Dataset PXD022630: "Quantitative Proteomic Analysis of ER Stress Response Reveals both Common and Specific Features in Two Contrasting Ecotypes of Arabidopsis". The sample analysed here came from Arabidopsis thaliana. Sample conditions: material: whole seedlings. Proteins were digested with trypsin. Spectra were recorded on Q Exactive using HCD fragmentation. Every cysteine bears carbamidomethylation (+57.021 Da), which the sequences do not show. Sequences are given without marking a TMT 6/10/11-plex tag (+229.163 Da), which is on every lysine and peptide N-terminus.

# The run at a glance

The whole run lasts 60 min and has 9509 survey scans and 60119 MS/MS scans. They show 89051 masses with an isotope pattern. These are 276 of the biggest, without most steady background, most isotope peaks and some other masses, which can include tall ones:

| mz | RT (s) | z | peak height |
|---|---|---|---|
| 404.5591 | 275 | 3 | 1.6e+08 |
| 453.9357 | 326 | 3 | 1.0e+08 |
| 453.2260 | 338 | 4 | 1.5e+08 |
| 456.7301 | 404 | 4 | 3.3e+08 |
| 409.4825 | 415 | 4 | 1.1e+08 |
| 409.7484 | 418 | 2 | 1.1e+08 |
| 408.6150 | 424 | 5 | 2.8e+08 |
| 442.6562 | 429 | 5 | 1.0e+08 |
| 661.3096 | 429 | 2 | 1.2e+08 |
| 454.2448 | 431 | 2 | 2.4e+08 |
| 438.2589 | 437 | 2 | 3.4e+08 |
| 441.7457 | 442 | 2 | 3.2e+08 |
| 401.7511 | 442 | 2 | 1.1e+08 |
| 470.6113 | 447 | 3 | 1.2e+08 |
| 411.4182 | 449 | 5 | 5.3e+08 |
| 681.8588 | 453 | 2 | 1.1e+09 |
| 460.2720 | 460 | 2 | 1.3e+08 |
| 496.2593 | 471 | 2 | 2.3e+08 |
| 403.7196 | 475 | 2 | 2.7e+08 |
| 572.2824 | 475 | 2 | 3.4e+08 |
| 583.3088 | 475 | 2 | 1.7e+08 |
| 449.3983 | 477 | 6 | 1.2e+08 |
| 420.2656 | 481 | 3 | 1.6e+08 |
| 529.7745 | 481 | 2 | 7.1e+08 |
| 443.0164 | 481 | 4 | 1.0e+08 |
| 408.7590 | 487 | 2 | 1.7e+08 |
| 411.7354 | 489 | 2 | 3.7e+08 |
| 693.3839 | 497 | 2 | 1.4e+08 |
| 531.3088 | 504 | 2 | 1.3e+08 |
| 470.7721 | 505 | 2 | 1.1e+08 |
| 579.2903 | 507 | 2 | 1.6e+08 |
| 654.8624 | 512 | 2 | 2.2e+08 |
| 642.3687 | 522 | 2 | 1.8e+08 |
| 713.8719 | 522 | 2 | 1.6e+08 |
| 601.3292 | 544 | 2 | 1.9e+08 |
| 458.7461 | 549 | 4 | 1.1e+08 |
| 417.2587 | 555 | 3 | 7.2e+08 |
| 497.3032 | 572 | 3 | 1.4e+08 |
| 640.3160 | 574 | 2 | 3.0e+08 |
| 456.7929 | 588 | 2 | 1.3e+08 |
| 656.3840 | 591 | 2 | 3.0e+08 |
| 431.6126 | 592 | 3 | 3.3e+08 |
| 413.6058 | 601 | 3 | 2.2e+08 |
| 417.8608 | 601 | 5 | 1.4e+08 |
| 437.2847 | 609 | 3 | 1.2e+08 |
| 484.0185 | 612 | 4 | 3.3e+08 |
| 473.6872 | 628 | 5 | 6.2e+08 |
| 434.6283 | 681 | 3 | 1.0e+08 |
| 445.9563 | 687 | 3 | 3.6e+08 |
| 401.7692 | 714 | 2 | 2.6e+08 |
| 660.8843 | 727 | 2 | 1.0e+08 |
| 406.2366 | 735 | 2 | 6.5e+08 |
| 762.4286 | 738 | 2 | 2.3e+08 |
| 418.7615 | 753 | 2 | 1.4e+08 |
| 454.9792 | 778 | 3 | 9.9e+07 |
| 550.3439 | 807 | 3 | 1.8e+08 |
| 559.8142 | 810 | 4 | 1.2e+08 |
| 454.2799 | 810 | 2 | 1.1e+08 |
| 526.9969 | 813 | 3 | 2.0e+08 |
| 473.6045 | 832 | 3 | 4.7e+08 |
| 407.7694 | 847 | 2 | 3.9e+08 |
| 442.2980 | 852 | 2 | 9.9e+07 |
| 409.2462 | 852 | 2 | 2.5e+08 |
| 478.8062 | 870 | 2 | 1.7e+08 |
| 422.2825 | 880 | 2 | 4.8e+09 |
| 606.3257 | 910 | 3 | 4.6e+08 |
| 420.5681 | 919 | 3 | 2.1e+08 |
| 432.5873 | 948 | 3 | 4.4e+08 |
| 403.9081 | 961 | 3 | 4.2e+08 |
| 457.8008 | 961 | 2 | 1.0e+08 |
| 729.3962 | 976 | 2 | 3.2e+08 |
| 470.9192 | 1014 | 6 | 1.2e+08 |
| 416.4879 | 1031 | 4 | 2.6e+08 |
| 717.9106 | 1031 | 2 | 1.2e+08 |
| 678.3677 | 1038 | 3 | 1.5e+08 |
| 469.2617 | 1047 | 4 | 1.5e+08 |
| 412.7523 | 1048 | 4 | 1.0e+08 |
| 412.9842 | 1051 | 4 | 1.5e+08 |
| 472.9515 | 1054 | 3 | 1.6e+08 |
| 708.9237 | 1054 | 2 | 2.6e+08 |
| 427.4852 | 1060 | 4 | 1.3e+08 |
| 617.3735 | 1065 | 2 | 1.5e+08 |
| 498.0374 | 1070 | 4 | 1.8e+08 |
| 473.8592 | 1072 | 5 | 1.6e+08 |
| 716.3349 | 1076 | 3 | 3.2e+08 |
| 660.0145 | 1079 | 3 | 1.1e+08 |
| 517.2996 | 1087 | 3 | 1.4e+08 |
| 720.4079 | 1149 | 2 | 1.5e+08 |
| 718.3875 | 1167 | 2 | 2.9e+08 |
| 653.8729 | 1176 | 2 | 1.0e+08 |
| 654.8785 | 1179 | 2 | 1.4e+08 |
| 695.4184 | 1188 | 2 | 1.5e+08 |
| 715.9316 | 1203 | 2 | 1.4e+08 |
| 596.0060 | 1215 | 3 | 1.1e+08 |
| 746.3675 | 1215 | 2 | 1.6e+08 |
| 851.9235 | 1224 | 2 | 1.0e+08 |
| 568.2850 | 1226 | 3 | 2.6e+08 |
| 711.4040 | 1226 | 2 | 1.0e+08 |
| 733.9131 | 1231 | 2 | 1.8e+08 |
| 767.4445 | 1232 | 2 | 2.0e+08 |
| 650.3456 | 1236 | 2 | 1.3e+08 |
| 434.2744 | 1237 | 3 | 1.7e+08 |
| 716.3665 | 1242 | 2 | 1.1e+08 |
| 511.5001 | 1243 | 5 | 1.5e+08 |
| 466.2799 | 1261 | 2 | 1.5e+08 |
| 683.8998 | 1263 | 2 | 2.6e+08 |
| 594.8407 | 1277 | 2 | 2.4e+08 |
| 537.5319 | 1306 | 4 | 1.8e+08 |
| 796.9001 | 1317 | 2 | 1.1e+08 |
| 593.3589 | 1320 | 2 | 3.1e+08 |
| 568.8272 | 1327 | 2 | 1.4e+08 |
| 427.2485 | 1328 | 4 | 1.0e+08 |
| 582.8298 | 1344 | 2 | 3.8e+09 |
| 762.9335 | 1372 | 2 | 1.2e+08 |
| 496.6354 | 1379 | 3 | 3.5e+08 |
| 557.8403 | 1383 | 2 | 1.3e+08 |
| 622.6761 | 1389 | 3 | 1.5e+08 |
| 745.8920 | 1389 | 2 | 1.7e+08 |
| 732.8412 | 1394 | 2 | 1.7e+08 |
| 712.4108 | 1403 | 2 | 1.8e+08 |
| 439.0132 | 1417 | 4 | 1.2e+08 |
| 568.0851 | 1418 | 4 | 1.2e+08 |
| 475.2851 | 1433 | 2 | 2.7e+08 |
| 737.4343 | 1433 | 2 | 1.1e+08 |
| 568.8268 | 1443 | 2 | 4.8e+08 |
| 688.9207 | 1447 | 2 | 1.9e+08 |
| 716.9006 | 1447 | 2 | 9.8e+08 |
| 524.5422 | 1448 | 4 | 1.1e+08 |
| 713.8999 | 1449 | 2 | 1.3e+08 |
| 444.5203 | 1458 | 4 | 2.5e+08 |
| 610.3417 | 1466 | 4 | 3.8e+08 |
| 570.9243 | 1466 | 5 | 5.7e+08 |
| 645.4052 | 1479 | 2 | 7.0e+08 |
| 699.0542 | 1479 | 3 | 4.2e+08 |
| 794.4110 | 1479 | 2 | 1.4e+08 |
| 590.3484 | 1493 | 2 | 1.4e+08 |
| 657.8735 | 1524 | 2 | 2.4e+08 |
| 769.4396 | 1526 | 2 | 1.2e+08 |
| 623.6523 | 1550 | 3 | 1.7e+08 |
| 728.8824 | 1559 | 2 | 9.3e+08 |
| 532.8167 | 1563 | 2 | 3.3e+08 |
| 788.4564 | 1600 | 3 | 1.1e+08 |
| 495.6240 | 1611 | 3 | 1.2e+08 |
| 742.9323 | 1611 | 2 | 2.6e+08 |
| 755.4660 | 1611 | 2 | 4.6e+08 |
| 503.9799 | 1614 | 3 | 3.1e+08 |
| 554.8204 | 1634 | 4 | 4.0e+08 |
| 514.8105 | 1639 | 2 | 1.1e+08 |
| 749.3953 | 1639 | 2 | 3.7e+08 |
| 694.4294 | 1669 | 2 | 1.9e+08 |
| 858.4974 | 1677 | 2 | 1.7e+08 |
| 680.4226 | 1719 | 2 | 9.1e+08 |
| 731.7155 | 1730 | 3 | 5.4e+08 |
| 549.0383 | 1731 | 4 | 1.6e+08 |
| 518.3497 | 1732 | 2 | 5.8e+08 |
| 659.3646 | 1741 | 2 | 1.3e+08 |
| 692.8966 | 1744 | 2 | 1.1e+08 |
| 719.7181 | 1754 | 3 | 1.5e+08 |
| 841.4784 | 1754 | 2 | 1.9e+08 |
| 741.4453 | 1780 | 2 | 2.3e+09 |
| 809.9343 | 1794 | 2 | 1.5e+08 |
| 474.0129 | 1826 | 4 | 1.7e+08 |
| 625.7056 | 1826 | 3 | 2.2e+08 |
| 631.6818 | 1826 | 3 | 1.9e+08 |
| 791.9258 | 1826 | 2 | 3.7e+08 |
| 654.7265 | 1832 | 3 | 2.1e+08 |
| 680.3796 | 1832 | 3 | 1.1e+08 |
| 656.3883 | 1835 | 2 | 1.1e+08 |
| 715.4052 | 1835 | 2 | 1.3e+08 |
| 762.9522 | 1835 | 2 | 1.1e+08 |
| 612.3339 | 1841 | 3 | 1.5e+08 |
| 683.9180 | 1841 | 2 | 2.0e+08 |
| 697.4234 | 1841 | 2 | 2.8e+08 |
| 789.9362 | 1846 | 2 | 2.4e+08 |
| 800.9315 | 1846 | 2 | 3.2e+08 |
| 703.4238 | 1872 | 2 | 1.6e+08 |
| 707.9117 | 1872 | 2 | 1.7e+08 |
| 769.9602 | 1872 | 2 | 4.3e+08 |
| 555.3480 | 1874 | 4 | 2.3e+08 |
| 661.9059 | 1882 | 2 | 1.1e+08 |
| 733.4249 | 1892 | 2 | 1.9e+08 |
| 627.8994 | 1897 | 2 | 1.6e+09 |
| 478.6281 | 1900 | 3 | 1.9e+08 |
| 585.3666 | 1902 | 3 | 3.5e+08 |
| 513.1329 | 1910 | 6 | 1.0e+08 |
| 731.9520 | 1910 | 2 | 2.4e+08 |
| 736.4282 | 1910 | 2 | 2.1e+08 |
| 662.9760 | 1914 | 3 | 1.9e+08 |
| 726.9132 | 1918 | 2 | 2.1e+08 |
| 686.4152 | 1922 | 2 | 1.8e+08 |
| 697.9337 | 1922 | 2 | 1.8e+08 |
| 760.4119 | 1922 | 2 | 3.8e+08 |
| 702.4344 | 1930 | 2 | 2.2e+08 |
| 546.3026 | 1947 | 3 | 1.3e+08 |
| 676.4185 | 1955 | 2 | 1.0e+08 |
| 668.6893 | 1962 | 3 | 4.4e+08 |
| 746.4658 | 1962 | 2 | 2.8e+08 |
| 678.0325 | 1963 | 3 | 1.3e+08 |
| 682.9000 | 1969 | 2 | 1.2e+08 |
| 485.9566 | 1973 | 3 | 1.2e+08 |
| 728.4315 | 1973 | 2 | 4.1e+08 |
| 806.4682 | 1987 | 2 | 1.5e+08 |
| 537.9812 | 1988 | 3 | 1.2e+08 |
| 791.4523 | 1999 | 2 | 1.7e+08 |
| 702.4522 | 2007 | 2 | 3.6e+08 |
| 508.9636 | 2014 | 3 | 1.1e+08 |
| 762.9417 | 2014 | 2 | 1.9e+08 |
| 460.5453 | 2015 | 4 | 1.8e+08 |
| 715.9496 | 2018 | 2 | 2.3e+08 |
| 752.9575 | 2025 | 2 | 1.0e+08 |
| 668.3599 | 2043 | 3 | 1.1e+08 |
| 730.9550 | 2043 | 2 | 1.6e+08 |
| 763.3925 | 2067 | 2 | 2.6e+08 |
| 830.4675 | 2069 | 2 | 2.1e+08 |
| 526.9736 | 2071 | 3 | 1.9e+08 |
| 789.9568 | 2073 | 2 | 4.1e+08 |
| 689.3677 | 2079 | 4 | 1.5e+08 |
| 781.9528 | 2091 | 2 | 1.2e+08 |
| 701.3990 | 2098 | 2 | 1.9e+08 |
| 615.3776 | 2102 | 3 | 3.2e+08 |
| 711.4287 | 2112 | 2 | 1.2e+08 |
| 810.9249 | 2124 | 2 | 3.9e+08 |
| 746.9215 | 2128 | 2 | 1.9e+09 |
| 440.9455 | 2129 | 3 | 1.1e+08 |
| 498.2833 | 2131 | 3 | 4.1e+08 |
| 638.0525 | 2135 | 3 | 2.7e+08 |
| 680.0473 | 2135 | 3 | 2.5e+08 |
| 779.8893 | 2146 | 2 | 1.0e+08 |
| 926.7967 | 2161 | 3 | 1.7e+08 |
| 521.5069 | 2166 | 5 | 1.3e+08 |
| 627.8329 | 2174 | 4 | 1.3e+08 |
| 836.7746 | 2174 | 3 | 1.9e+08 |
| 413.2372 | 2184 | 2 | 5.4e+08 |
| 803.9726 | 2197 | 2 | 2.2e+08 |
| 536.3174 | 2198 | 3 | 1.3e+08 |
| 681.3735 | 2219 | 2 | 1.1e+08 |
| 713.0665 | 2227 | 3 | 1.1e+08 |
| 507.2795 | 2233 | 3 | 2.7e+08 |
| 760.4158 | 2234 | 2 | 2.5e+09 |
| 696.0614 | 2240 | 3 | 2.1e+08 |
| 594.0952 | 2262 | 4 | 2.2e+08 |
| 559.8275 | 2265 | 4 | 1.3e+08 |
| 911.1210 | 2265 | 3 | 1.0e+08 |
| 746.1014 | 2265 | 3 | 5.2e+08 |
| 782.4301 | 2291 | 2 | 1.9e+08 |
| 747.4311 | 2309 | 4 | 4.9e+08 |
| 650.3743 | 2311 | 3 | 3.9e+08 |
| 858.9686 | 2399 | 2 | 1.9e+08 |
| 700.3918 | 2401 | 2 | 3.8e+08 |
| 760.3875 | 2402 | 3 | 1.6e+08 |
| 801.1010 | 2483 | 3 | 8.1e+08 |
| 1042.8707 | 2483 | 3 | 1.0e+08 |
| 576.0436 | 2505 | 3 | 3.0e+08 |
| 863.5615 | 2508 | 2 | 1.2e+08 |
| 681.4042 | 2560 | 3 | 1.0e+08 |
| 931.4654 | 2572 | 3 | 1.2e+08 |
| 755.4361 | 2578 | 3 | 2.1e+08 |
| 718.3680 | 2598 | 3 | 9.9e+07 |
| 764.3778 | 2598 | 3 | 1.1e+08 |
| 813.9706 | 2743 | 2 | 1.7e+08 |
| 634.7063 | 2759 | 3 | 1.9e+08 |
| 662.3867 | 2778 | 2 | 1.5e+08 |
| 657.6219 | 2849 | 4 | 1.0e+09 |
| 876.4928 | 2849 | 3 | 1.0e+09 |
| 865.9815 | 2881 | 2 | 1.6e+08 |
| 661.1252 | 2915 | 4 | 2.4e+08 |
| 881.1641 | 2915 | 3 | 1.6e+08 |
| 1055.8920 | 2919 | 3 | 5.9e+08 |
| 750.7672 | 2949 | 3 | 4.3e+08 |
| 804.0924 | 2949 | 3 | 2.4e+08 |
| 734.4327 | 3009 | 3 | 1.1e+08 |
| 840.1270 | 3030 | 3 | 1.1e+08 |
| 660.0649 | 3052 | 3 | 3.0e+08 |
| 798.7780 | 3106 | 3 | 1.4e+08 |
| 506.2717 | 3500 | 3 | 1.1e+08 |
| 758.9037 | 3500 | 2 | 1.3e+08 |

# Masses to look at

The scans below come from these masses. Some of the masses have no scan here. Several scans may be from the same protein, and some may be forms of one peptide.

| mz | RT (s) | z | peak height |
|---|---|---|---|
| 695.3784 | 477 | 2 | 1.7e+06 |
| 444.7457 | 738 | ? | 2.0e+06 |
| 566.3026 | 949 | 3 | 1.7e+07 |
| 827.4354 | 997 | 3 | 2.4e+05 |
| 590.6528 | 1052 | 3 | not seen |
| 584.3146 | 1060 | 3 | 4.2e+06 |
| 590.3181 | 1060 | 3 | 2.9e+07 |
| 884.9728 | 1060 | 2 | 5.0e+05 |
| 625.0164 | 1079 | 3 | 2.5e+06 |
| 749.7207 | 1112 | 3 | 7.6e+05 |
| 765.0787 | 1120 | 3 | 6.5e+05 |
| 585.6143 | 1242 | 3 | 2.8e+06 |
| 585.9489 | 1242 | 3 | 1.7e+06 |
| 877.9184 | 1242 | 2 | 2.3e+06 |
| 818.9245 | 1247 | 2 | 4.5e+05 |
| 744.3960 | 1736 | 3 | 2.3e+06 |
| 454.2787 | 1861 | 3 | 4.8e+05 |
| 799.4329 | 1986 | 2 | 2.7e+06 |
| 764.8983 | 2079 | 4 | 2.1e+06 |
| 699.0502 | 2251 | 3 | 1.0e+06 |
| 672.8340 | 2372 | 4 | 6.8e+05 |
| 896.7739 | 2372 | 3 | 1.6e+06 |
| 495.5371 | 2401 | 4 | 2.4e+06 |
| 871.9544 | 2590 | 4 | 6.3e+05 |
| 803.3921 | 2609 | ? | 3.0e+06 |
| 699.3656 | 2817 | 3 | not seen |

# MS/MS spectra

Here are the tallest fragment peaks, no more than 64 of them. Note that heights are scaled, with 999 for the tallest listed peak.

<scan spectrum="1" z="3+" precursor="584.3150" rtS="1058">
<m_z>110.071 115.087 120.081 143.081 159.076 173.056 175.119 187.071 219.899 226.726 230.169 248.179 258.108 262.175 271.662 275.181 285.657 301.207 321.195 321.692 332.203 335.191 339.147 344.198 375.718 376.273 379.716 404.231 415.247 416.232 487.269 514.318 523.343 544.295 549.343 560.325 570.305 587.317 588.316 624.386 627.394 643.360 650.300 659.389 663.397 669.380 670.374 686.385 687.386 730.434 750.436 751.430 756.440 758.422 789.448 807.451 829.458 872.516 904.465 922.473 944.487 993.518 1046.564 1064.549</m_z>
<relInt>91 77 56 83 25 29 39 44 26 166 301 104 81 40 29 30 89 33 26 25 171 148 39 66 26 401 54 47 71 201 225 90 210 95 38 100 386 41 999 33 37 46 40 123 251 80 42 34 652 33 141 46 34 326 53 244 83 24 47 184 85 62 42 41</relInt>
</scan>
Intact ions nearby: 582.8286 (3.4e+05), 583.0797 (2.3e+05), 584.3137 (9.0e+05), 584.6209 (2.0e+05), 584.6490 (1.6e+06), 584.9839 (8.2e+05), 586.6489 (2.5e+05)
Annotation:
  376.273 y1
  523.343 y2
  262.175 y2++
  663.397 y4
  332.203 y4++
  750.436 y5
  375.718 y5++
  807.451 y6
  404.231 y6++
  922.473 y7
  993.518 y8
  1064.549 y9
  301.207 b1
  416.232 b2
  487.269 b3
  588.316 b4
  687.386 b5
  758.422 b6
  829.458 b7
  944.487 b8
  789.448 y6-H2O
  904.465 y7-H2O
  570.305 b4-H2O
  669.380 b5-H2O
  560.325 a4
  659.389 a5
  730.434 a6
  115.087 AA-CO internal
  143.081 AA internal
  159.076 DA-CO internal
  173.056 DG internal
  187.071 DA internal
  258.108 AAD internal
  120.081 imm. F
  230.169 whole tag
  670.374 b5-H2O 13C
  751.430 y5 13C
Potential peptides:
- ADATVAADGSGT(-h2o)FK (confidence 0.60)
- ADATVAADGS(-h2o)GTFK (confidence 0.15)
Too few site-determining ions to place the modification firmly.

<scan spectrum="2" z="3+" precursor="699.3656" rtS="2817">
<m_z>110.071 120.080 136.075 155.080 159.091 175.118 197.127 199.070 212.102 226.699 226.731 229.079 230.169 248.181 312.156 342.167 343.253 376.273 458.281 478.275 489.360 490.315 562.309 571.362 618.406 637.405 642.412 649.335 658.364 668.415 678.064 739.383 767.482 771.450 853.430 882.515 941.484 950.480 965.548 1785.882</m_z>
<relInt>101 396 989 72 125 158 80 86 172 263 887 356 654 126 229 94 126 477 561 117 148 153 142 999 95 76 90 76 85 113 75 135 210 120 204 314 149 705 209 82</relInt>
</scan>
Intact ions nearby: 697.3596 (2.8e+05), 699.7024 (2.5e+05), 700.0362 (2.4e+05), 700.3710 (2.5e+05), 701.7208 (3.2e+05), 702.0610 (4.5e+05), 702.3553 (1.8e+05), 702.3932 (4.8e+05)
Annotation:
  175.118 y1
  478.275 y4
  739.383 y6
  853.430 y7
  950.480 y8
  343.253 b1
  458.281 b2
  571.362 b3
  668.415 b4
  767.482 b5
  882.515 b6
  965.548 b7-H2O
  197.127 PV internal
  212.102 PN internal
  312.156 PVD internal
  120.080 imm. F
  136.075 imm. Y
  230.169 whole tag
Potential peptides:
- LDLPVDTYPNFNFVGR (confidence 0.90)

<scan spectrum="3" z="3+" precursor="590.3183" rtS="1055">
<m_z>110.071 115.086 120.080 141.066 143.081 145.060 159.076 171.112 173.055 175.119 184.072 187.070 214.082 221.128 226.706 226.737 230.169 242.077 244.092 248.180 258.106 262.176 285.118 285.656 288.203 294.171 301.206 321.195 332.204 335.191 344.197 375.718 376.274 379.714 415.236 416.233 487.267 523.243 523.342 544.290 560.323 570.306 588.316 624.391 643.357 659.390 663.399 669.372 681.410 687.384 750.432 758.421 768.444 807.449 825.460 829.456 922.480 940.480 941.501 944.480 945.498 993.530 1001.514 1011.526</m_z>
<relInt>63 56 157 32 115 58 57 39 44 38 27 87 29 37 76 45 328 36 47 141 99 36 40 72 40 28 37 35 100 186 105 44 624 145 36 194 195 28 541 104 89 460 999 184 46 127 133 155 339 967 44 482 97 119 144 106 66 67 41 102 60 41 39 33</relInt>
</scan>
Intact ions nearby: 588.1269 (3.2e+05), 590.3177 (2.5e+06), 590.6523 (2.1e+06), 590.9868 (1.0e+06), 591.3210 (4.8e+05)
Annotation:
  376.274 y1
  523.342 y2
  262.176 y2++
  624.391 y3
  681.410 y4
  768.444 y5
  825.460 y6
  940.480 y7
  1011.526 y8
  301.206 b1
  416.233 b2
  487.267 b3
  588.316 b4
  687.384 b5
  758.421 b6
  829.456 b7
  944.480 b8
  1001.514 b9
  663.399 y4-H2O
  332.204 y4-H2O++
  750.432 y5-H2O
  375.718 y5-H2O++
  807.449 y6-H2O
  922.480 y7-H2O
  570.306 b4-H2O
  669.372 b5-H2O
  560.323 a4
  659.390 a5
  115.086 AA-CO internal
  141.066 GT-H2O internal
  143.081 AA internal
  145.060 GS internal
  159.076 GT internal
  171.112 VA internal
  173.055 DG internal
  187.070 DA internal
  244.092 ADG internal
  258.106 AAD internal
  120.080 imm. F
  230.169 whole tag
  945.498 b8 13C
Potential peptides:
- ADATVAADGSGTFK (confidence 0.99)

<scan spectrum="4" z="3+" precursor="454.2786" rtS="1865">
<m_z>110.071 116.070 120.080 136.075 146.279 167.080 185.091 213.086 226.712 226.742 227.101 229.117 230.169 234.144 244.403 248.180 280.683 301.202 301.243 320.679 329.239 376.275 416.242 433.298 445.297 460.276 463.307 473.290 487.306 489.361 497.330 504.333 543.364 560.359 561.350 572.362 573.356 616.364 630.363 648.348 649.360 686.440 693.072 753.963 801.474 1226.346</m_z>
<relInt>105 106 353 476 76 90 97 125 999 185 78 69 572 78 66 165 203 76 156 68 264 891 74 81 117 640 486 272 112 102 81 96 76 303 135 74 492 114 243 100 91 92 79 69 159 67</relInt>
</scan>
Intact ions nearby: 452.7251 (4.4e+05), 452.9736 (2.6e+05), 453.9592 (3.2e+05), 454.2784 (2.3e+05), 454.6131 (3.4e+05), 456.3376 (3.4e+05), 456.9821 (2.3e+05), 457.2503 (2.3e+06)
Annotation:
  376.275 y1
  463.307 y2
  560.359 y3
  280.683 y3++
  329.239 b1
  460.276 b2
  573.356 b3
  686.440 b4
  801.474 b5
  445.297 y2-H2O
  301.243 a1
  167.080 PS-H2O internal
  185.091 PS internal
  213.086 DP internal
  229.117 LD internal
  230.169 whole tag
Potential peptides:
- VMILDPSK (confidence 0.99)

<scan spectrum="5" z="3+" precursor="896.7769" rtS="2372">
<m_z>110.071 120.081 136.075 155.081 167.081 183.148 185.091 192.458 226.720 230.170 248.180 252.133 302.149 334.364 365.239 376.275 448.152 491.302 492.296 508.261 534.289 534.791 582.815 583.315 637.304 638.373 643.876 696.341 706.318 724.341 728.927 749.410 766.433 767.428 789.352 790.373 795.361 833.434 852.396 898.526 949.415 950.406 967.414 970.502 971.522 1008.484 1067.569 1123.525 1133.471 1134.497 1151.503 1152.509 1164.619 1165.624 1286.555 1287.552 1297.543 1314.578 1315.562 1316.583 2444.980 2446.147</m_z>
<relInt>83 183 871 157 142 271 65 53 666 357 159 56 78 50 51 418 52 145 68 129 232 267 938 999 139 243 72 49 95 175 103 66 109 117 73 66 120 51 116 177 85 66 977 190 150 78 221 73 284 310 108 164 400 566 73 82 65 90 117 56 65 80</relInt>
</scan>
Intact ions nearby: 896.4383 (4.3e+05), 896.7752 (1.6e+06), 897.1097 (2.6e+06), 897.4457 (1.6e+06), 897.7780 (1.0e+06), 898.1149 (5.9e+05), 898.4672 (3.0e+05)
Annotation:
  376.275 y1
  491.302 y2
  638.373 y3
  766.433 y4
  970.502 y6
  1067.569 y7
  534.289 y7++
  1164.619 y8
  582.815 y8++
  508.261 b2
  637.304 b3
  724.341 b4
  795.361 b5
  852.396 b6
  967.414 b7
  1151.503 b9
  1314.578 b10
  749.410 y4-NH3
  706.318 b4-H2O
  949.415 b7-H2O
  1133.471 b9-H2O
  365.239 a1
  696.341 a4
  1286.555 a10
  155.081 PG internal
  167.081 PS-H2O internal
  185.091 PS internal
  252.133 PPG internal
  302.149 PGF internal
  120.081 imm. F
  136.075 imm. Y
  230.170 whole tag
  534.791 y7++ 13C
  583.315 y8++ 13C
  950.406 b7-H2O 13C
  971.522 y6 13C
  1165.624 y8 13C
  1287.552 a10 13C
  1315.562 b10 13C
  1316.583 b10 13C2
Potential peptides:
- YDESAGDPSYPIPPGFQFDK (confidence 0.99)

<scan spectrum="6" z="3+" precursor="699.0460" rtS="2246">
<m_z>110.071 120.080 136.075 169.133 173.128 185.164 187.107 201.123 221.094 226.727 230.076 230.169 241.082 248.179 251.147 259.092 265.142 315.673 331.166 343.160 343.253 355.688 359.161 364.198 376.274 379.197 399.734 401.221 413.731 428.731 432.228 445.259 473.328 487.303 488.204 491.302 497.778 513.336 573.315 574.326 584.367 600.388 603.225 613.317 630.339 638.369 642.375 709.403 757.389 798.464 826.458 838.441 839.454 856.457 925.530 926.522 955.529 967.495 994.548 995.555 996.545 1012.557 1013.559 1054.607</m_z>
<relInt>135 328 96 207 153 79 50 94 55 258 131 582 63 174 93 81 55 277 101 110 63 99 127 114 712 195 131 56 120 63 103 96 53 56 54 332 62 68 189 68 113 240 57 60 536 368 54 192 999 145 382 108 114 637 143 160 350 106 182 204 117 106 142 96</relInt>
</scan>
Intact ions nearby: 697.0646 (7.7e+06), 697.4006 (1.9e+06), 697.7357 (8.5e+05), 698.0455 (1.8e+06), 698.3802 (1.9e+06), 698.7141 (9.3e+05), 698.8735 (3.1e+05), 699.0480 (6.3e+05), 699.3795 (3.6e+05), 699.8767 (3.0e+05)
Annotation:
  376.274 y1
  491.302 y2
  638.369 y3
  709.403 y4
  838.441 y5
  967.495 y6
  445.259 b2
  573.315 b3
  630.339 b4
  826.458 b6
  925.530 b7
  1012.557 b8
  613.317 b4-NH3
  994.548 b8-H2O
  798.464 a6
  120.080 imm. F
  230.169 whole tag
  574.326 b3 13C
  839.454 y5 13C
  926.522 b7 13C
  995.555 b8-H2O 13C
  996.545 b8-H2O 13C2
  1013.559 b8 13C
Potential peptides:
- SQQGPVVSIEEAFDK isolated at M+3 (confidence 0.99)

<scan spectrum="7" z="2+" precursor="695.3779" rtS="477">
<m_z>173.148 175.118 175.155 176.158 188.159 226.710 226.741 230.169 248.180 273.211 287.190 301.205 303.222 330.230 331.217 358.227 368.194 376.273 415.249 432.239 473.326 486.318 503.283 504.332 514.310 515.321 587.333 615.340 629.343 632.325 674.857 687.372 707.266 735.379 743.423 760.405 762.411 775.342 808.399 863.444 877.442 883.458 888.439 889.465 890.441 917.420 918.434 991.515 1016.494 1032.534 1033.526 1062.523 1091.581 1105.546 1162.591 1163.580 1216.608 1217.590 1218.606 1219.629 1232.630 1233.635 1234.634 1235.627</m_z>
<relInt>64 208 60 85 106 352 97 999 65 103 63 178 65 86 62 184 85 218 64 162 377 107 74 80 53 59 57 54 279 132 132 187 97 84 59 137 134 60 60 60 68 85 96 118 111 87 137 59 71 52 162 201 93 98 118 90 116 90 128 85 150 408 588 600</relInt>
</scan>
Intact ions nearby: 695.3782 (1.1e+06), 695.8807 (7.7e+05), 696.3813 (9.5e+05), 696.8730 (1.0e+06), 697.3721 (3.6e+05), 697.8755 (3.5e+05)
Annotation:
  376.273 y1
  473.326 y2
  1032.534 y7
  358.227 b1
  415.249 b2
  514.310 b3
  629.343 b4
  917.420 b6
  330.230 a1
  486.318 a3
  230.169 whole tag
Potential peptides:
- QGVDCQPK (confidence 0.99)

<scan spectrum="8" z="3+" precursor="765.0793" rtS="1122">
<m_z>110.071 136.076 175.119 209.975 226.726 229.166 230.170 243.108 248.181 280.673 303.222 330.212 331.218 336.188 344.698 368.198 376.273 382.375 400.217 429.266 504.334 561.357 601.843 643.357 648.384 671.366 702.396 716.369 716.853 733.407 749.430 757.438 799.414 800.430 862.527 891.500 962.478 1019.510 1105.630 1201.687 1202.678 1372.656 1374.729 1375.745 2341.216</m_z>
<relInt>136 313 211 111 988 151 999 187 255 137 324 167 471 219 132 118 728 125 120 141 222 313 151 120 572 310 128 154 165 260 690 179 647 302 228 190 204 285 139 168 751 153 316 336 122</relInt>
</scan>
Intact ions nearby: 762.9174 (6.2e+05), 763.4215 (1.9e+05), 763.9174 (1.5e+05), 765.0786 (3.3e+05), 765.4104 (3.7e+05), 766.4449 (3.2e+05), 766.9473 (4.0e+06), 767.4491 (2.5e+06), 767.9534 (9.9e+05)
Annotation:
  376.273 y1
  504.334 y2
  561.357 y3
  648.384 y4
  749.430 y5
  862.527 y6
  429.266 b2
  671.366 b4
  799.414 b5
  962.478 b6
  1019.510 b7
  243.108 GNA internal
  400.217 NALT internal
  136.076 imm. Y
  230.170 whole tag
  800.430 b5 13C
Potential peptides:
- AQNQQYGLGGNALTSGQK (confidence 0.99)

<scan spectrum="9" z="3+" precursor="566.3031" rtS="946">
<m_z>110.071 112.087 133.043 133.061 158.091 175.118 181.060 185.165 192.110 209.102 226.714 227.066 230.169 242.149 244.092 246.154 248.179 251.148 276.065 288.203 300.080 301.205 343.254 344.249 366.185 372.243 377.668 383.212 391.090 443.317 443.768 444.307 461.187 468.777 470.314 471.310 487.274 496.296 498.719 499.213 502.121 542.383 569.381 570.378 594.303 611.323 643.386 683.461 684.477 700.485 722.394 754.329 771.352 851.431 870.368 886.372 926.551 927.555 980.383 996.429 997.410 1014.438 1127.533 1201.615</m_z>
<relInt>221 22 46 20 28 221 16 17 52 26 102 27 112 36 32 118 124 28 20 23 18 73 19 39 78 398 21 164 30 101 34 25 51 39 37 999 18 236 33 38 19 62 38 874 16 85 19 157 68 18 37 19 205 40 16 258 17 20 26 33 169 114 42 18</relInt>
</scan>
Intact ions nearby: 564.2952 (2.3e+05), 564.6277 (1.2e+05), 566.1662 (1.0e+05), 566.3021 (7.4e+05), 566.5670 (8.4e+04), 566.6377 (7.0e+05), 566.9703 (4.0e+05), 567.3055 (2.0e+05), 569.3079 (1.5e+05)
Annotation:
  175.118 y1
  246.154 y2
  383.212 y3
  192.110 y3++
  496.296 y4
  611.323 y5
  771.352 y6
  886.372 y7
  1014.438 y8
  301.205 b1
  372.243 b2
  471.310 b3
  570.378 b4
  683.461 b5
  926.551 b7
  158.091 y1-NH3
  366.185 y3-NH3
  754.329 y6-NH3
  377.668 y6-NH3++
  996.429 y8-H2O
  997.410 y8-NH3
  498.719 y8-H2O++
  499.213 y8-NH3++
  344.249 a2
  443.317 a3
  542.383 a4
  209.102 HA internal
  242.149 LQ internal
  244.092 QD internal
  251.148 IH internal
  276.065 DC internal
  391.090 DCD internal
  110.071 imm. H
  112.087 imm. R-NH3
  133.043 imm. C(cam)
  230.169 whole tag
  927.555 b7 13C
Potential peptides:
- AAVVLQDCDIHAR (confidence 0.99)

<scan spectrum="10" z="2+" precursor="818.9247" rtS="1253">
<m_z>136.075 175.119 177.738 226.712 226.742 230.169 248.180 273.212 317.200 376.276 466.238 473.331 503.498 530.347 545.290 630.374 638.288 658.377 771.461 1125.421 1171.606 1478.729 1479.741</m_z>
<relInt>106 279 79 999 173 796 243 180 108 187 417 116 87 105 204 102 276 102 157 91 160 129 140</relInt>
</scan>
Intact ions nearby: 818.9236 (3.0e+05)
Annotation:
  175.119 y1
  466.238 y4
  638.288 y6
  317.200 b1
  545.290 b3
  658.377 b4
  771.461 b5
  1171.606 b9
  630.374 a4
  136.075 imm. Y
  230.169 whole tag
Potential peptides:
- SNNILIDGDYGAR (confidence 0.99)

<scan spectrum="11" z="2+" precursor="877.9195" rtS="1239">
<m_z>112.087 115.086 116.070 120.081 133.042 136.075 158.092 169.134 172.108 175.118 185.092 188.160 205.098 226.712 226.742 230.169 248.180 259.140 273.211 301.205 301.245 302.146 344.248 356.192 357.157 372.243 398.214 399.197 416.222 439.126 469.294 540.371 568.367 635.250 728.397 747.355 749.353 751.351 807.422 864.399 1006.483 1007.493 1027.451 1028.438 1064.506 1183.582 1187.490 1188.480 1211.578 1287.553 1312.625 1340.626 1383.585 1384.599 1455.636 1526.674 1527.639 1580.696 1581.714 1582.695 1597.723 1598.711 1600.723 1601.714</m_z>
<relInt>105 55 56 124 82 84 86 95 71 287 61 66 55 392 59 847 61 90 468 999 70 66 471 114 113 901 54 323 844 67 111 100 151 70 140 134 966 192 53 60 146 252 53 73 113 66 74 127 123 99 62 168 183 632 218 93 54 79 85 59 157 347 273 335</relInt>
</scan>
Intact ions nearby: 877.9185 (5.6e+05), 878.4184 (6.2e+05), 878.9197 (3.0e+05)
Annotation:
  175.118 y1
  416.222 y4
  749.353 y7
  864.399 y8
  1027.451 y9
  1187.490 y10
  1383.585 y12
  301.205 b1
  372.243 b2
  469.294 b3
  568.367 b4
  728.397 b5
  1006.483 b7
  1580.696 b13
  158.092 y1-NH3
  302.146 y3-NH3
  398.214 y4-H2O
  399.197 y4-NH3
  635.250 y11-NH3++
  273.211 a1
  344.248 a2
  540.371 a4
  185.092 PS internal
  205.098 GF internal
  357.157 PVC internal
  439.126 CYD internal
  112.087 imm. R-NH3
  120.081 imm. F
  133.042 imm. C(cam)
  136.075 imm. Y
  230.169 whole tag
  1581.714 b13 13C
  1582.695 b13 13C2
Potential peptides:
- AAPVCYDGFEPSGR (confidence 0.99)

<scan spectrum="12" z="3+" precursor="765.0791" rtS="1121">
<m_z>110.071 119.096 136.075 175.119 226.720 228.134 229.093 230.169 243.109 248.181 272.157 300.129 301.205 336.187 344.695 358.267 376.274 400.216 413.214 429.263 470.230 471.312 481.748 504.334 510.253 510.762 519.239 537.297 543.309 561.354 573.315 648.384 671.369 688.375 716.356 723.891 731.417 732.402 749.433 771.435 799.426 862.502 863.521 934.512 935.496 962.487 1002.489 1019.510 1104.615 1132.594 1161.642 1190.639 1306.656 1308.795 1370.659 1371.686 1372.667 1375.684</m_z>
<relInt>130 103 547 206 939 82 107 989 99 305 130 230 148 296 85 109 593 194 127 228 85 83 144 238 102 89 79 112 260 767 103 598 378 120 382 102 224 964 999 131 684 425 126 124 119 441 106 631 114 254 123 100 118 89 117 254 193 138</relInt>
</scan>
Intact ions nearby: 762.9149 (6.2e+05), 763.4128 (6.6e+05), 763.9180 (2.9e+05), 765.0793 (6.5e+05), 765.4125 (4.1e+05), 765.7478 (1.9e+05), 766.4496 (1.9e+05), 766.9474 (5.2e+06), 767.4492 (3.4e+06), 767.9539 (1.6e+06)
Same precursor as scan 8 and at about the same time. The peaks in common include that scan's b5, b6, b7, y1, y2, y3, y4 and y5.
Annotation:
  376.274 y1
  504.334 y2
  561.354 y3
  648.384 y4
  749.433 y5
  1104.615 y9
  1161.642 y10
  301.205 b1
  429.263 b2
  543.309 b3
  671.369 b4
  799.426 b5
  962.487 b6
  1019.510 b7
  1132.594 b8
  358.267 y1-H2O
  731.417 y5-H2O
  732.402 y5-NH3
  1002.489 b7-NH3
  771.435 a5
  228.134 GLG internal
  229.093 GGN internal
  243.109 QN internal
  300.129 GGNA internal
  400.216 NALT internal
  136.075 imm. Y
  230.169 whole tag
Potential peptides:
- AQNQQYGLGGNALTSGQK (confidence 0.99)

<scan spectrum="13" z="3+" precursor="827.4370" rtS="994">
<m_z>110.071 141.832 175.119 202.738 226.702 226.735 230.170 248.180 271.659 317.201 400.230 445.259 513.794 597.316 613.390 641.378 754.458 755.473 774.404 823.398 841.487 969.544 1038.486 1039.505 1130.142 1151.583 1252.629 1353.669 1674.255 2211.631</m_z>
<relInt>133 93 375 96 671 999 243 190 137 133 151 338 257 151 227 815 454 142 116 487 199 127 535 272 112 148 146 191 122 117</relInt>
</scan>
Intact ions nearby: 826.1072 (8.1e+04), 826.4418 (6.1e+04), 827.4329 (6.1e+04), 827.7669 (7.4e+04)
Annotation:
  175.119 y1
  597.316 y5
  823.398 y7
  1038.486 y9
  1151.583 y10
  1252.629 y11
  1353.669 y12
  317.201 b1
  445.259 b3
  641.378 b5
  754.458 b6
  841.487 b7
  969.544 b8
  613.390 a5
  110.071 imm. H
  230.170 whole tag
  755.473 b6 13C
  1039.505 y9 13C
Potential peptides:
- SAGPVLSQGTTTISQPEHAVDR (confidence 0.99)

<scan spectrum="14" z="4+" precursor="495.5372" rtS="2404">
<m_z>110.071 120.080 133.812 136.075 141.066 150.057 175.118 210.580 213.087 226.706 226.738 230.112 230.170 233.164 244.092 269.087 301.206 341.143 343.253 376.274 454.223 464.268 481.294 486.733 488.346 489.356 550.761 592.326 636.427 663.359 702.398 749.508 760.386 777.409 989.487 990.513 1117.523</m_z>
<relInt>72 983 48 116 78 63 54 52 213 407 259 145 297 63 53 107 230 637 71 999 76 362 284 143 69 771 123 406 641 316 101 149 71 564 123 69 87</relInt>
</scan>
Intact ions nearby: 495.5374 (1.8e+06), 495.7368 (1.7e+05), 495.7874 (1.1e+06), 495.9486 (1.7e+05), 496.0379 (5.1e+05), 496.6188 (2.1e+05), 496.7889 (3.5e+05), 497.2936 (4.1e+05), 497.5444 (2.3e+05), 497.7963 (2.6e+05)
Annotation:
  376.274 y1
  489.356 y2
  636.427 y3
  749.508 y4
  301.206 b1
  464.268 b2
  592.326 b3
  663.359 b4
  777.409 b5
  989.487 b7
  760.386 b5-NH3
  213.087 PD internal
  244.092 DQ internal
  341.143 PDQ internal
  454.223 PDQI internal
  120.080 imm. F
  136.075 imm. Y
  230.170 whole tag
Potential peptides:
- AYQANPDQILFLK (confidence 0.99)

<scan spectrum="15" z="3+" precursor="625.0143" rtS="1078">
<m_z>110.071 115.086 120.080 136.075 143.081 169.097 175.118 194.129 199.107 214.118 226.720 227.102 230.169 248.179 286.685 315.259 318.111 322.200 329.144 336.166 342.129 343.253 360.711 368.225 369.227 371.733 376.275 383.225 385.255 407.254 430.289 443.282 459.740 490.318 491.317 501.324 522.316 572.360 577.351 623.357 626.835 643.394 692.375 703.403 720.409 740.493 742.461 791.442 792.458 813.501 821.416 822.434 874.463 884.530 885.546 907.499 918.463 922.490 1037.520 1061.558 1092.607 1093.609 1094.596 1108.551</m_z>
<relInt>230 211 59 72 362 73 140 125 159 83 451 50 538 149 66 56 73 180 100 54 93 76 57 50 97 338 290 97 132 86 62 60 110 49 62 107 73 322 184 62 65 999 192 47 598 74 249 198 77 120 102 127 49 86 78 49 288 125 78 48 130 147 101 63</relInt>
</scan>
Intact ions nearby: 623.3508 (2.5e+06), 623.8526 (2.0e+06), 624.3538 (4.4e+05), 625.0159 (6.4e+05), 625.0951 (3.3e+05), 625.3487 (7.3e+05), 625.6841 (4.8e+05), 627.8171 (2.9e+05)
Annotation:
  376.275 y1
  490.318 y2
  577.351 y3
  692.375 y4
  821.416 y5
  918.463 y6
  459.740 y6++
  430.289 b2
  501.324 b3
  572.360 b4
  643.394 b5
  742.461 b6
  813.501 b7
  884.530 b8
  214.118 AAA internal
  342.129 PEN(deam) internal
  230.169 whole tag
  885.546 b8 13C
Potential peptides:
- TVAAAVAAAPEN(deam)SNK (confidence 0.98)

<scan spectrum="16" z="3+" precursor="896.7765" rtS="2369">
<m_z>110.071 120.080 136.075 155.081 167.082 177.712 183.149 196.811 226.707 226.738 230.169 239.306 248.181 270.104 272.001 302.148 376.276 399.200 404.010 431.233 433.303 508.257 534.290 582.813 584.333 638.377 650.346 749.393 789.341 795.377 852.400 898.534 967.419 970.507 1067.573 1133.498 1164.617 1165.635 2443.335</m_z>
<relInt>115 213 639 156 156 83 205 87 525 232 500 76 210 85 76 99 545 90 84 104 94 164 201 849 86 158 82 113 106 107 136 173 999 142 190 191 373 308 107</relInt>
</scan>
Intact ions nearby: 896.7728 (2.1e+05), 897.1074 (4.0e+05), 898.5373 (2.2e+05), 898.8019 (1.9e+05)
The same precursor as scan 5 and at about the same time. Shared peaks include that scan's b7, y1, y3, y6, y7, y7++, y8 and y8++.
Annotation:
  376.276 y1
  638.377 y3
  970.507 y6
  1067.573 y7
  534.290 y7++
  1164.617 y8
  582.813 y8++
  508.257 b2
  795.377 b5
  852.400 b6
  967.419 b7
  749.393 y4-NH3
  1133.498 b9-H2O
  155.081 PG internal
  270.104 GDP internal
  302.148 PGF internal
  399.200 PPGF internal
  120.080 imm. F
  136.075 imm. Y
  230.169 whole tag
  1165.635 y8 13C
Potential peptides:
- YDESAGDPSYPIPPGFQFDK (confidence 0.90)

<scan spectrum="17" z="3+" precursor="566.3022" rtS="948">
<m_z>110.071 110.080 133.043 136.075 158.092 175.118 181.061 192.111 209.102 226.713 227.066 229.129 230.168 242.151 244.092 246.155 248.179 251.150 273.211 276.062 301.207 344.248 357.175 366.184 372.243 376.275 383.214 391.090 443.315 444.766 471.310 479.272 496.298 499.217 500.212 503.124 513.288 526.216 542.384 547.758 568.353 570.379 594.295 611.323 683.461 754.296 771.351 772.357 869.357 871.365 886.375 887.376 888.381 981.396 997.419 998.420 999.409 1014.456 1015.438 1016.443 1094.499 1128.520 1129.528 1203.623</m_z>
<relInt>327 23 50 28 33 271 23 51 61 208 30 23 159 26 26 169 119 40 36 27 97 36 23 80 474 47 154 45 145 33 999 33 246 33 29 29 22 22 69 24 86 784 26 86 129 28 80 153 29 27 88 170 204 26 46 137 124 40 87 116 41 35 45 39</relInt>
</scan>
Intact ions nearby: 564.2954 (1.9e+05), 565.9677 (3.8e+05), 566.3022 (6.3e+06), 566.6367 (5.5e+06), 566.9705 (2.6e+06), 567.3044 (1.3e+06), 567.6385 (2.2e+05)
The same precursor as scan 9 and at about the same time. Recurring here: scan 9's y1, y2, y3, y3++, y4, y5, y6 and y7.
Annotation:
  175.118 y1
  246.155 y2
  383.214 y3
  192.111 y3++
  496.298 y4
  611.323 y5
  771.351 y6
  886.375 y7
  301.207 b1
  372.243 b2
  471.310 b3
  570.379 b4
  683.461 b5
  158.092 y1-NH3
  229.129 y2-NH3
  366.184 y3-NH3
  479.272 y4-NH3
  594.295 y5-NH3
  869.357 y7-NH3
  997.419 y8-NH3
  273.211 a1
  344.248 a2
  443.315 a3
  542.384 a4
  209.102 HA internal
  242.151 LQ internal
  244.092 QD internal
  251.150 IH internal
  276.062 DC internal
  357.175 LQD internal
  391.090 DCD internal
  110.071 imm. H
  133.043 imm. C(cam)
  230.168 whole tag
Potential peptides:
- AAVVLQDCDIHAR (confidence 0.99)

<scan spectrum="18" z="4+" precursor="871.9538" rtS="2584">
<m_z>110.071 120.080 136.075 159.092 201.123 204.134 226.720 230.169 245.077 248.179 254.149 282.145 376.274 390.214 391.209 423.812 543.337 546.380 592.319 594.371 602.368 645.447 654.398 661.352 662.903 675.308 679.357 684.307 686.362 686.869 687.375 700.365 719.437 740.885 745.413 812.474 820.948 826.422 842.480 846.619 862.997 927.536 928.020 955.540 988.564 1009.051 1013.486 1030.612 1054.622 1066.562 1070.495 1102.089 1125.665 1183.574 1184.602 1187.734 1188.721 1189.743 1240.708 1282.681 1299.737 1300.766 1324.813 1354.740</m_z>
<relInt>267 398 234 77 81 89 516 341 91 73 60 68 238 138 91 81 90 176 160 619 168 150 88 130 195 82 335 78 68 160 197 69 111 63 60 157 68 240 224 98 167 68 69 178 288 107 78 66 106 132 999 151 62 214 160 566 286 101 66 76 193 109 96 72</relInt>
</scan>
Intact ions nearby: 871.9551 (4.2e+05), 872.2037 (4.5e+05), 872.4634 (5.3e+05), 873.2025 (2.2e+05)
Annotation:
  376.274 y1
  846.619 y3
  423.812 y3++
  1187.734 y6
  594.371 y6++
  1324.813 y7
  662.903 y7++
  719.437 y8++
  812.474 y10++
  862.997 y11++
  927.536 y12++
  1009.051 y13++
  1066.562 y14++
  1102.089 y15++
  592.319 b3
  679.357 b4
  826.422 b5
  1070.495 b7
  1183.574 b8
  654.398 y7-NH3++
  661.352 b4-H2O
  245.077 ED internal
  110.071 imm. H
  120.080 imm. F
  136.075 imm. Y
  230.169 whole tag
  1188.721 y6 13C
  1189.743 y6 13C2
Potential peptides:
- TFNSFEDIVADYETGELHPEDLKK (confidence 0.99)

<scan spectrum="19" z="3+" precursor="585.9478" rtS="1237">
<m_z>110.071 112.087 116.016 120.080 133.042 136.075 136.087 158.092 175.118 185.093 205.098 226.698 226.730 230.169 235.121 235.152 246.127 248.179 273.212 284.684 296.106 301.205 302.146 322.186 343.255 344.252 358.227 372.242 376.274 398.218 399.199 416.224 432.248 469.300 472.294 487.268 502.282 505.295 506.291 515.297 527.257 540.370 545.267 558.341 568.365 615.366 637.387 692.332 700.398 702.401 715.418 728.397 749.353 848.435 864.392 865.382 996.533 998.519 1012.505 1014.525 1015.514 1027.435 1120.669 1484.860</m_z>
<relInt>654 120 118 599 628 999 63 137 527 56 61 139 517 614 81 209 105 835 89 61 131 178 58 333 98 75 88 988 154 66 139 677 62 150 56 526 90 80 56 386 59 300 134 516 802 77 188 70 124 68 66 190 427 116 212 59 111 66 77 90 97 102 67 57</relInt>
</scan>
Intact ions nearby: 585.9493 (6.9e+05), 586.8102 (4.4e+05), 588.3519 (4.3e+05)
Annotation:
  175.118 y1
  416.224 y4
  545.267 y5
  692.332 y6
  749.353 y7
  864.392 y8
  1027.435 y9
  301.205 b1
  372.242 b2
  469.300 b3
  568.365 b4
  728.397 b5
  158.092 y1-NH3
  302.146 y3-NH3
  398.218 y4-H2O
  399.199 y4-NH3
  527.257 y5-H2O
  273.212 a1
  344.252 a2
  540.370 a4
  700.398 a5
  185.093 PS internal
  205.098 GF internal
  112.087 imm. R-NH3
  120.080 imm. F
  133.042 imm. C(cam)
  136.075 imm. Y
  230.169 whole tag
  865.382 y8 13C
Potential peptides:
- AAPVCYDGFEPSGR isolated at M+1 (confidence 0.99)

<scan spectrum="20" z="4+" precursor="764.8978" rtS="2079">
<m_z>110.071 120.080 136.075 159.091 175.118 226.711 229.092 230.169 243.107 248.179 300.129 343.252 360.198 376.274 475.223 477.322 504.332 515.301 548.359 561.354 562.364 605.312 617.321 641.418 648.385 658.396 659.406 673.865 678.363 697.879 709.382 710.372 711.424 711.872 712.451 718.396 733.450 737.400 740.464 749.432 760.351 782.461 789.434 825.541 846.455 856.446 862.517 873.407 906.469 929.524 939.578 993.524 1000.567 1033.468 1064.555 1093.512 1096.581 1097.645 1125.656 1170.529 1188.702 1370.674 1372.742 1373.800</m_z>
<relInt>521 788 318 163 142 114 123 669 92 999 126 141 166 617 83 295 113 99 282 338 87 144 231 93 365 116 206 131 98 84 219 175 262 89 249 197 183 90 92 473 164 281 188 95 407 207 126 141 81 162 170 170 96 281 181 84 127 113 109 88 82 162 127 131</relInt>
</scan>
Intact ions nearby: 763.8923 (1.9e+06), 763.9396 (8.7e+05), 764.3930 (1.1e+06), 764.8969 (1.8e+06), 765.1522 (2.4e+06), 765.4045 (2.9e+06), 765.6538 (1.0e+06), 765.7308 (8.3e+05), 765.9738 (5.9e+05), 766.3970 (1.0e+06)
Against scan 8, the neutral mass is about 763.35 Da heavier. Shared peaks include scan 8's y1, y2, y3, y4, y5 and y6.
Annotation:
  376.274 y1
  504.332 y2
  561.354 y3
  648.385 y4
  749.432 y5
  862.517 y6
  605.312 b3
  718.396 b4
  789.434 b5
  846.455 b6
  993.524 b7
  1064.555 b8
  515.301 y8-H2O++
  782.461 b6-CH4SO
  929.524 b7-CH4SO
  1000.567 b8-CH4SO
  229.092 GGN internal
  243.107 GNA internal
  300.129 GGNA internal
  120.080 imm. F
  136.075 imm. Y
  230.169 whole tag
  562.364 y3 13C
Potential peptides:
- M(ox)VEIAGFAQNQQYGLGGNALTSGQK (confidence 0.99)

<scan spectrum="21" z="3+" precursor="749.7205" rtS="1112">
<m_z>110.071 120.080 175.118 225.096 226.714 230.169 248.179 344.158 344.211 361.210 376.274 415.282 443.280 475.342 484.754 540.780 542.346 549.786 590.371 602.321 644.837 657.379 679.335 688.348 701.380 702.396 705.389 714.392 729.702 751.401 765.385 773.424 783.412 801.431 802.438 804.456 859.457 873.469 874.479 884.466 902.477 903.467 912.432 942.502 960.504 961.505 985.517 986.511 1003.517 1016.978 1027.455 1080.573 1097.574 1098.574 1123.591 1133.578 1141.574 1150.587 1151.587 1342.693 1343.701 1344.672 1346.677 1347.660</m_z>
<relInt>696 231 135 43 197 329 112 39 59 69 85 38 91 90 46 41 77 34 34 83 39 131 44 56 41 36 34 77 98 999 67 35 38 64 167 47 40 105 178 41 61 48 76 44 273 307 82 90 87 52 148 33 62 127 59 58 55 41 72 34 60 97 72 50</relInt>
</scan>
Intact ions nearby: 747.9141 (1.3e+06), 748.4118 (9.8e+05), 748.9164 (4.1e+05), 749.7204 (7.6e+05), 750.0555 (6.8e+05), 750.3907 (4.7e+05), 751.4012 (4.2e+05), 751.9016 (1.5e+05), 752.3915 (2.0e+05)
Annotation:
  175.118 y1
  602.321 y6
  701.380 y7
  802.438 y8
  873.469 y9
  960.504 y10
  1097.574 y11
  344.211 b1
  443.280 b2
  542.346 b3
  657.379 b4
  714.392 b5
  801.431 b6
  902.477 b7
  1003.517 b8
  1150.587 b9
  344.158 y3-NH3
  942.502 y10-H2O
  783.412 b6-H2O
  884.466 b7-H2O
  985.517 b8-H2O
  679.335 b11-NH3++
  415.282 a2
  773.424 a6
  874.479 a7
  225.096 HS internal
  110.071 imm. H
  120.080 imm. F
  230.169 whole tag
  903.467 b7 13C
  961.505 y10 13C
  986.511 b8-H2O 13C
Potential peptides:
- NVVDGSTTFHSATVAAVGER (confidence 0.99)

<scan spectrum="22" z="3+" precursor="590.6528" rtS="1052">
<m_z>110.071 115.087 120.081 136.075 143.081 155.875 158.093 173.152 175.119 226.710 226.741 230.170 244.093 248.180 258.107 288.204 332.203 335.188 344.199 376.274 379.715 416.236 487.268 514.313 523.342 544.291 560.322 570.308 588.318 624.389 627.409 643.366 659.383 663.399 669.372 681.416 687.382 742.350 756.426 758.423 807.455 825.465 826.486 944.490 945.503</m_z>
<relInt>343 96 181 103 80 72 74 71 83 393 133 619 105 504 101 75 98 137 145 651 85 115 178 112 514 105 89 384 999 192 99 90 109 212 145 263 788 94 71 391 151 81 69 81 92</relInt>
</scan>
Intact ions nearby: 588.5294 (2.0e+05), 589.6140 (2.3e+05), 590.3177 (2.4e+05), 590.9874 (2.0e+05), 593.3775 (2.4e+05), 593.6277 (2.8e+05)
Annotation:
  376.274 y1
  523.342 y2
  624.389 y3
  681.416 y4
  825.465 y6
  416.236 b2
  487.268 b3
  588.318 b4
  687.382 b5
  758.423 b6
  944.490 b8
  663.399 y4-H2O
  332.203 y4-H2O++
  807.455 y6-H2O
  570.308 b4-H2O
  669.372 b5-H2O
  560.322 a4
  659.383 a5
  115.087 AA-CO internal
  143.081 AA internal
  244.093 ADG internal
  258.107 AAD internal
  120.081 imm. F
  230.170 whole tag
  945.503 b8 13C
Potential peptides:
- ADATVAADGSGTFK isolated at M+1 (confidence 0.99)

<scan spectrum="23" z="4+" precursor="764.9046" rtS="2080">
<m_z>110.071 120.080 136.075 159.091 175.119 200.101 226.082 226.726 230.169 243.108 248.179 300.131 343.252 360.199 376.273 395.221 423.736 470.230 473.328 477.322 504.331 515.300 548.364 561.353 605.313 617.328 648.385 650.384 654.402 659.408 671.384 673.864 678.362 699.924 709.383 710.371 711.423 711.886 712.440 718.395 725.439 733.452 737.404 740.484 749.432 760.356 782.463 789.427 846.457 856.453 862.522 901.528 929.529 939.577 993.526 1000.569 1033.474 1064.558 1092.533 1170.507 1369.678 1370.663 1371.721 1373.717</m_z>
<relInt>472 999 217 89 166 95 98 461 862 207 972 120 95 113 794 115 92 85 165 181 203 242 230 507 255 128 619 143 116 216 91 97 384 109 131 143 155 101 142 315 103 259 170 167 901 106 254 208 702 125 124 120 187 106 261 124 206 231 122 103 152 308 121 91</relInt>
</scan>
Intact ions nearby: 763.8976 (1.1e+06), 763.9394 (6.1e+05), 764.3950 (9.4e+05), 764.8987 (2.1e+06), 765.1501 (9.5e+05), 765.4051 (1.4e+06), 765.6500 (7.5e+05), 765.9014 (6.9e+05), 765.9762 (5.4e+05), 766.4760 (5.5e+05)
Same precursor as scan 20 and at about the same time. Shared peaks include that scan's b7, b8, y1, y2, y3, y4, y5 and y6.
Annotation:
  376.273 y1
  504.331 y2
  561.353 y3
  648.385 y4
  749.432 y5
  862.522 y6
  605.313 b3
  718.395 b4
  789.427 b5
  846.457 b6
  993.526 b7
  1064.558 b8
  515.300 y8-H2O++
  654.402 b4-CH4SO
  725.439 b5-CH4SO
  782.463 b6-CH4SO
  929.529 b7-CH4SO
  1000.569 b8-CH4SO
  200.101 AQ internal
  243.108 QN internal
  300.131 GGNA internal
  120.080 imm. F
  136.075 imm. Y
  230.169 whole tag
Potential peptides:
- M(ox)VEIAGFAQNQQYGLGGNALTSGQK (confidence 0.90)

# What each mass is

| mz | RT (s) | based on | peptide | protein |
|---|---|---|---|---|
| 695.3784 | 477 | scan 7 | QGVDCQPK | phosphoribosylaminoimidazole carboxylase (O80937) |
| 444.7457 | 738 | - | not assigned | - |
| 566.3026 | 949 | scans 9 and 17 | AAVVLQDCDIHAR | PME3 |
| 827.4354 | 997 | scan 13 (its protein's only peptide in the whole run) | SAGPVLSQGTTTISQPEHAVDR | hypothetical protein (A0A654G8F3) (rests on one peptide) |
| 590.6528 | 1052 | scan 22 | ADATVAADGSGTFK isolated at M+1 | PME3 |
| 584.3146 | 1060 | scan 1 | ADATVAADGSGT(-h2o)FK (uncertain) | PME3, if the peptide is right |
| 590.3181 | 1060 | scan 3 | ADATVAADGSGTFK | PME3 |
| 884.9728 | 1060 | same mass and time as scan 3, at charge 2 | ADATVAADGSGTFK | PME3 |
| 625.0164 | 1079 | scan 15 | TVAAAVAAAPEN(deam)SNK | PME3 |
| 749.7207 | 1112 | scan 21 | NVVDGSTTFHSATVAAVGER | PME3 (or a close relative) |
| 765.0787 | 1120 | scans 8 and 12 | AQNQQYGLGGNALTSGQK | hypothetical protein (A0A178W6Q7) |
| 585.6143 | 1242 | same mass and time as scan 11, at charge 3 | AAPVCYDGFEPSGR | At1g28350 |
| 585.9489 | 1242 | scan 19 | AAPVCYDGFEPSGR isolated at M+1 | At1g28350 |
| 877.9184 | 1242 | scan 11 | AAPVCYDGFEPSGR | At1g28350 |
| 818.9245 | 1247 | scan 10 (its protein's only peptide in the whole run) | SNNILIDGDYGAR | HSL1 (rests on one peptide) |
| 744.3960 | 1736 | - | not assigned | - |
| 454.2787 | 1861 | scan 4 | VMILDPSK | phosphoribosylaminoimidazole carboxylase (O80937) |
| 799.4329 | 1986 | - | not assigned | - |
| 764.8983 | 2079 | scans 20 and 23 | M(ox)VEIAGFAQNQQYGLGGNALTSGQK | hypothetical protein (A0A178W6Q7) |
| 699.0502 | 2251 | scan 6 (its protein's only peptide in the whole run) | SQQGPVVSIEEAFDK isolated at M+3 | SOT17 (rests on one peptide) |
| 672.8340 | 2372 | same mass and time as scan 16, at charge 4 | YDESAGDPSYPIPPGFQFDK | hypothetical protein (A0A178W6Q7) |
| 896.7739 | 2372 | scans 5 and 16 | YDESAGDPSYPIPPGFQFDK | hypothetical protein (A0A178W6Q7) |
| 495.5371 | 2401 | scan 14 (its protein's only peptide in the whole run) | AYQANPDQILFLK | SOT17 (rests on one peptide) |
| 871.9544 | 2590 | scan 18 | TFNSFEDIVADYETGELHPEDLKK | At1g28350 |
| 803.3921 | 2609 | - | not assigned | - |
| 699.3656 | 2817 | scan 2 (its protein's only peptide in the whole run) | LDLPVDTYPNFNFVGR | At3g08620 (rests on one peptide) |

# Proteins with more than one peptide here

- Scans 3, 9, 15, 17, 21 and 22: 4 peptides of Pectinesterase/pectinesterase inhibitor 3 (PME3, O49006). These scans cover residues 280-308, 349-368 and 436-448 of its 592 residues. 1 of the peptides could also come from a close relative. Scan 1 may belong here too.
- Scans 4 and 7: 2 peptides of phosphoribosylaminoimidazole carboxylase (At2g37690, O80937). These scans cover residues 116-123 and 173-180 of its 645 residues.
- Scans 5, 8, 12, 16, 20 and 23: 3 peptides of hypothetical protein (AXX17_At1g48980, A0A178W6Q7). These scans cover residues 109-128 and 149-173 of its 195 residues.
- Scans 6 and 14: 2 peptides of Cytosolic sulfotransferase 17 (SOT17, Q9FZ80). These scans cover residues 191-205 and 226-238 of its 346 residues.
- Scans 11, 18 and 19: 2 peptides of Tyrosine--tRNA ligase 2, cytoplasmic (At1g28350, F4HWL4). These scans cover residues 53-66 and 688-711 of its 748 residues.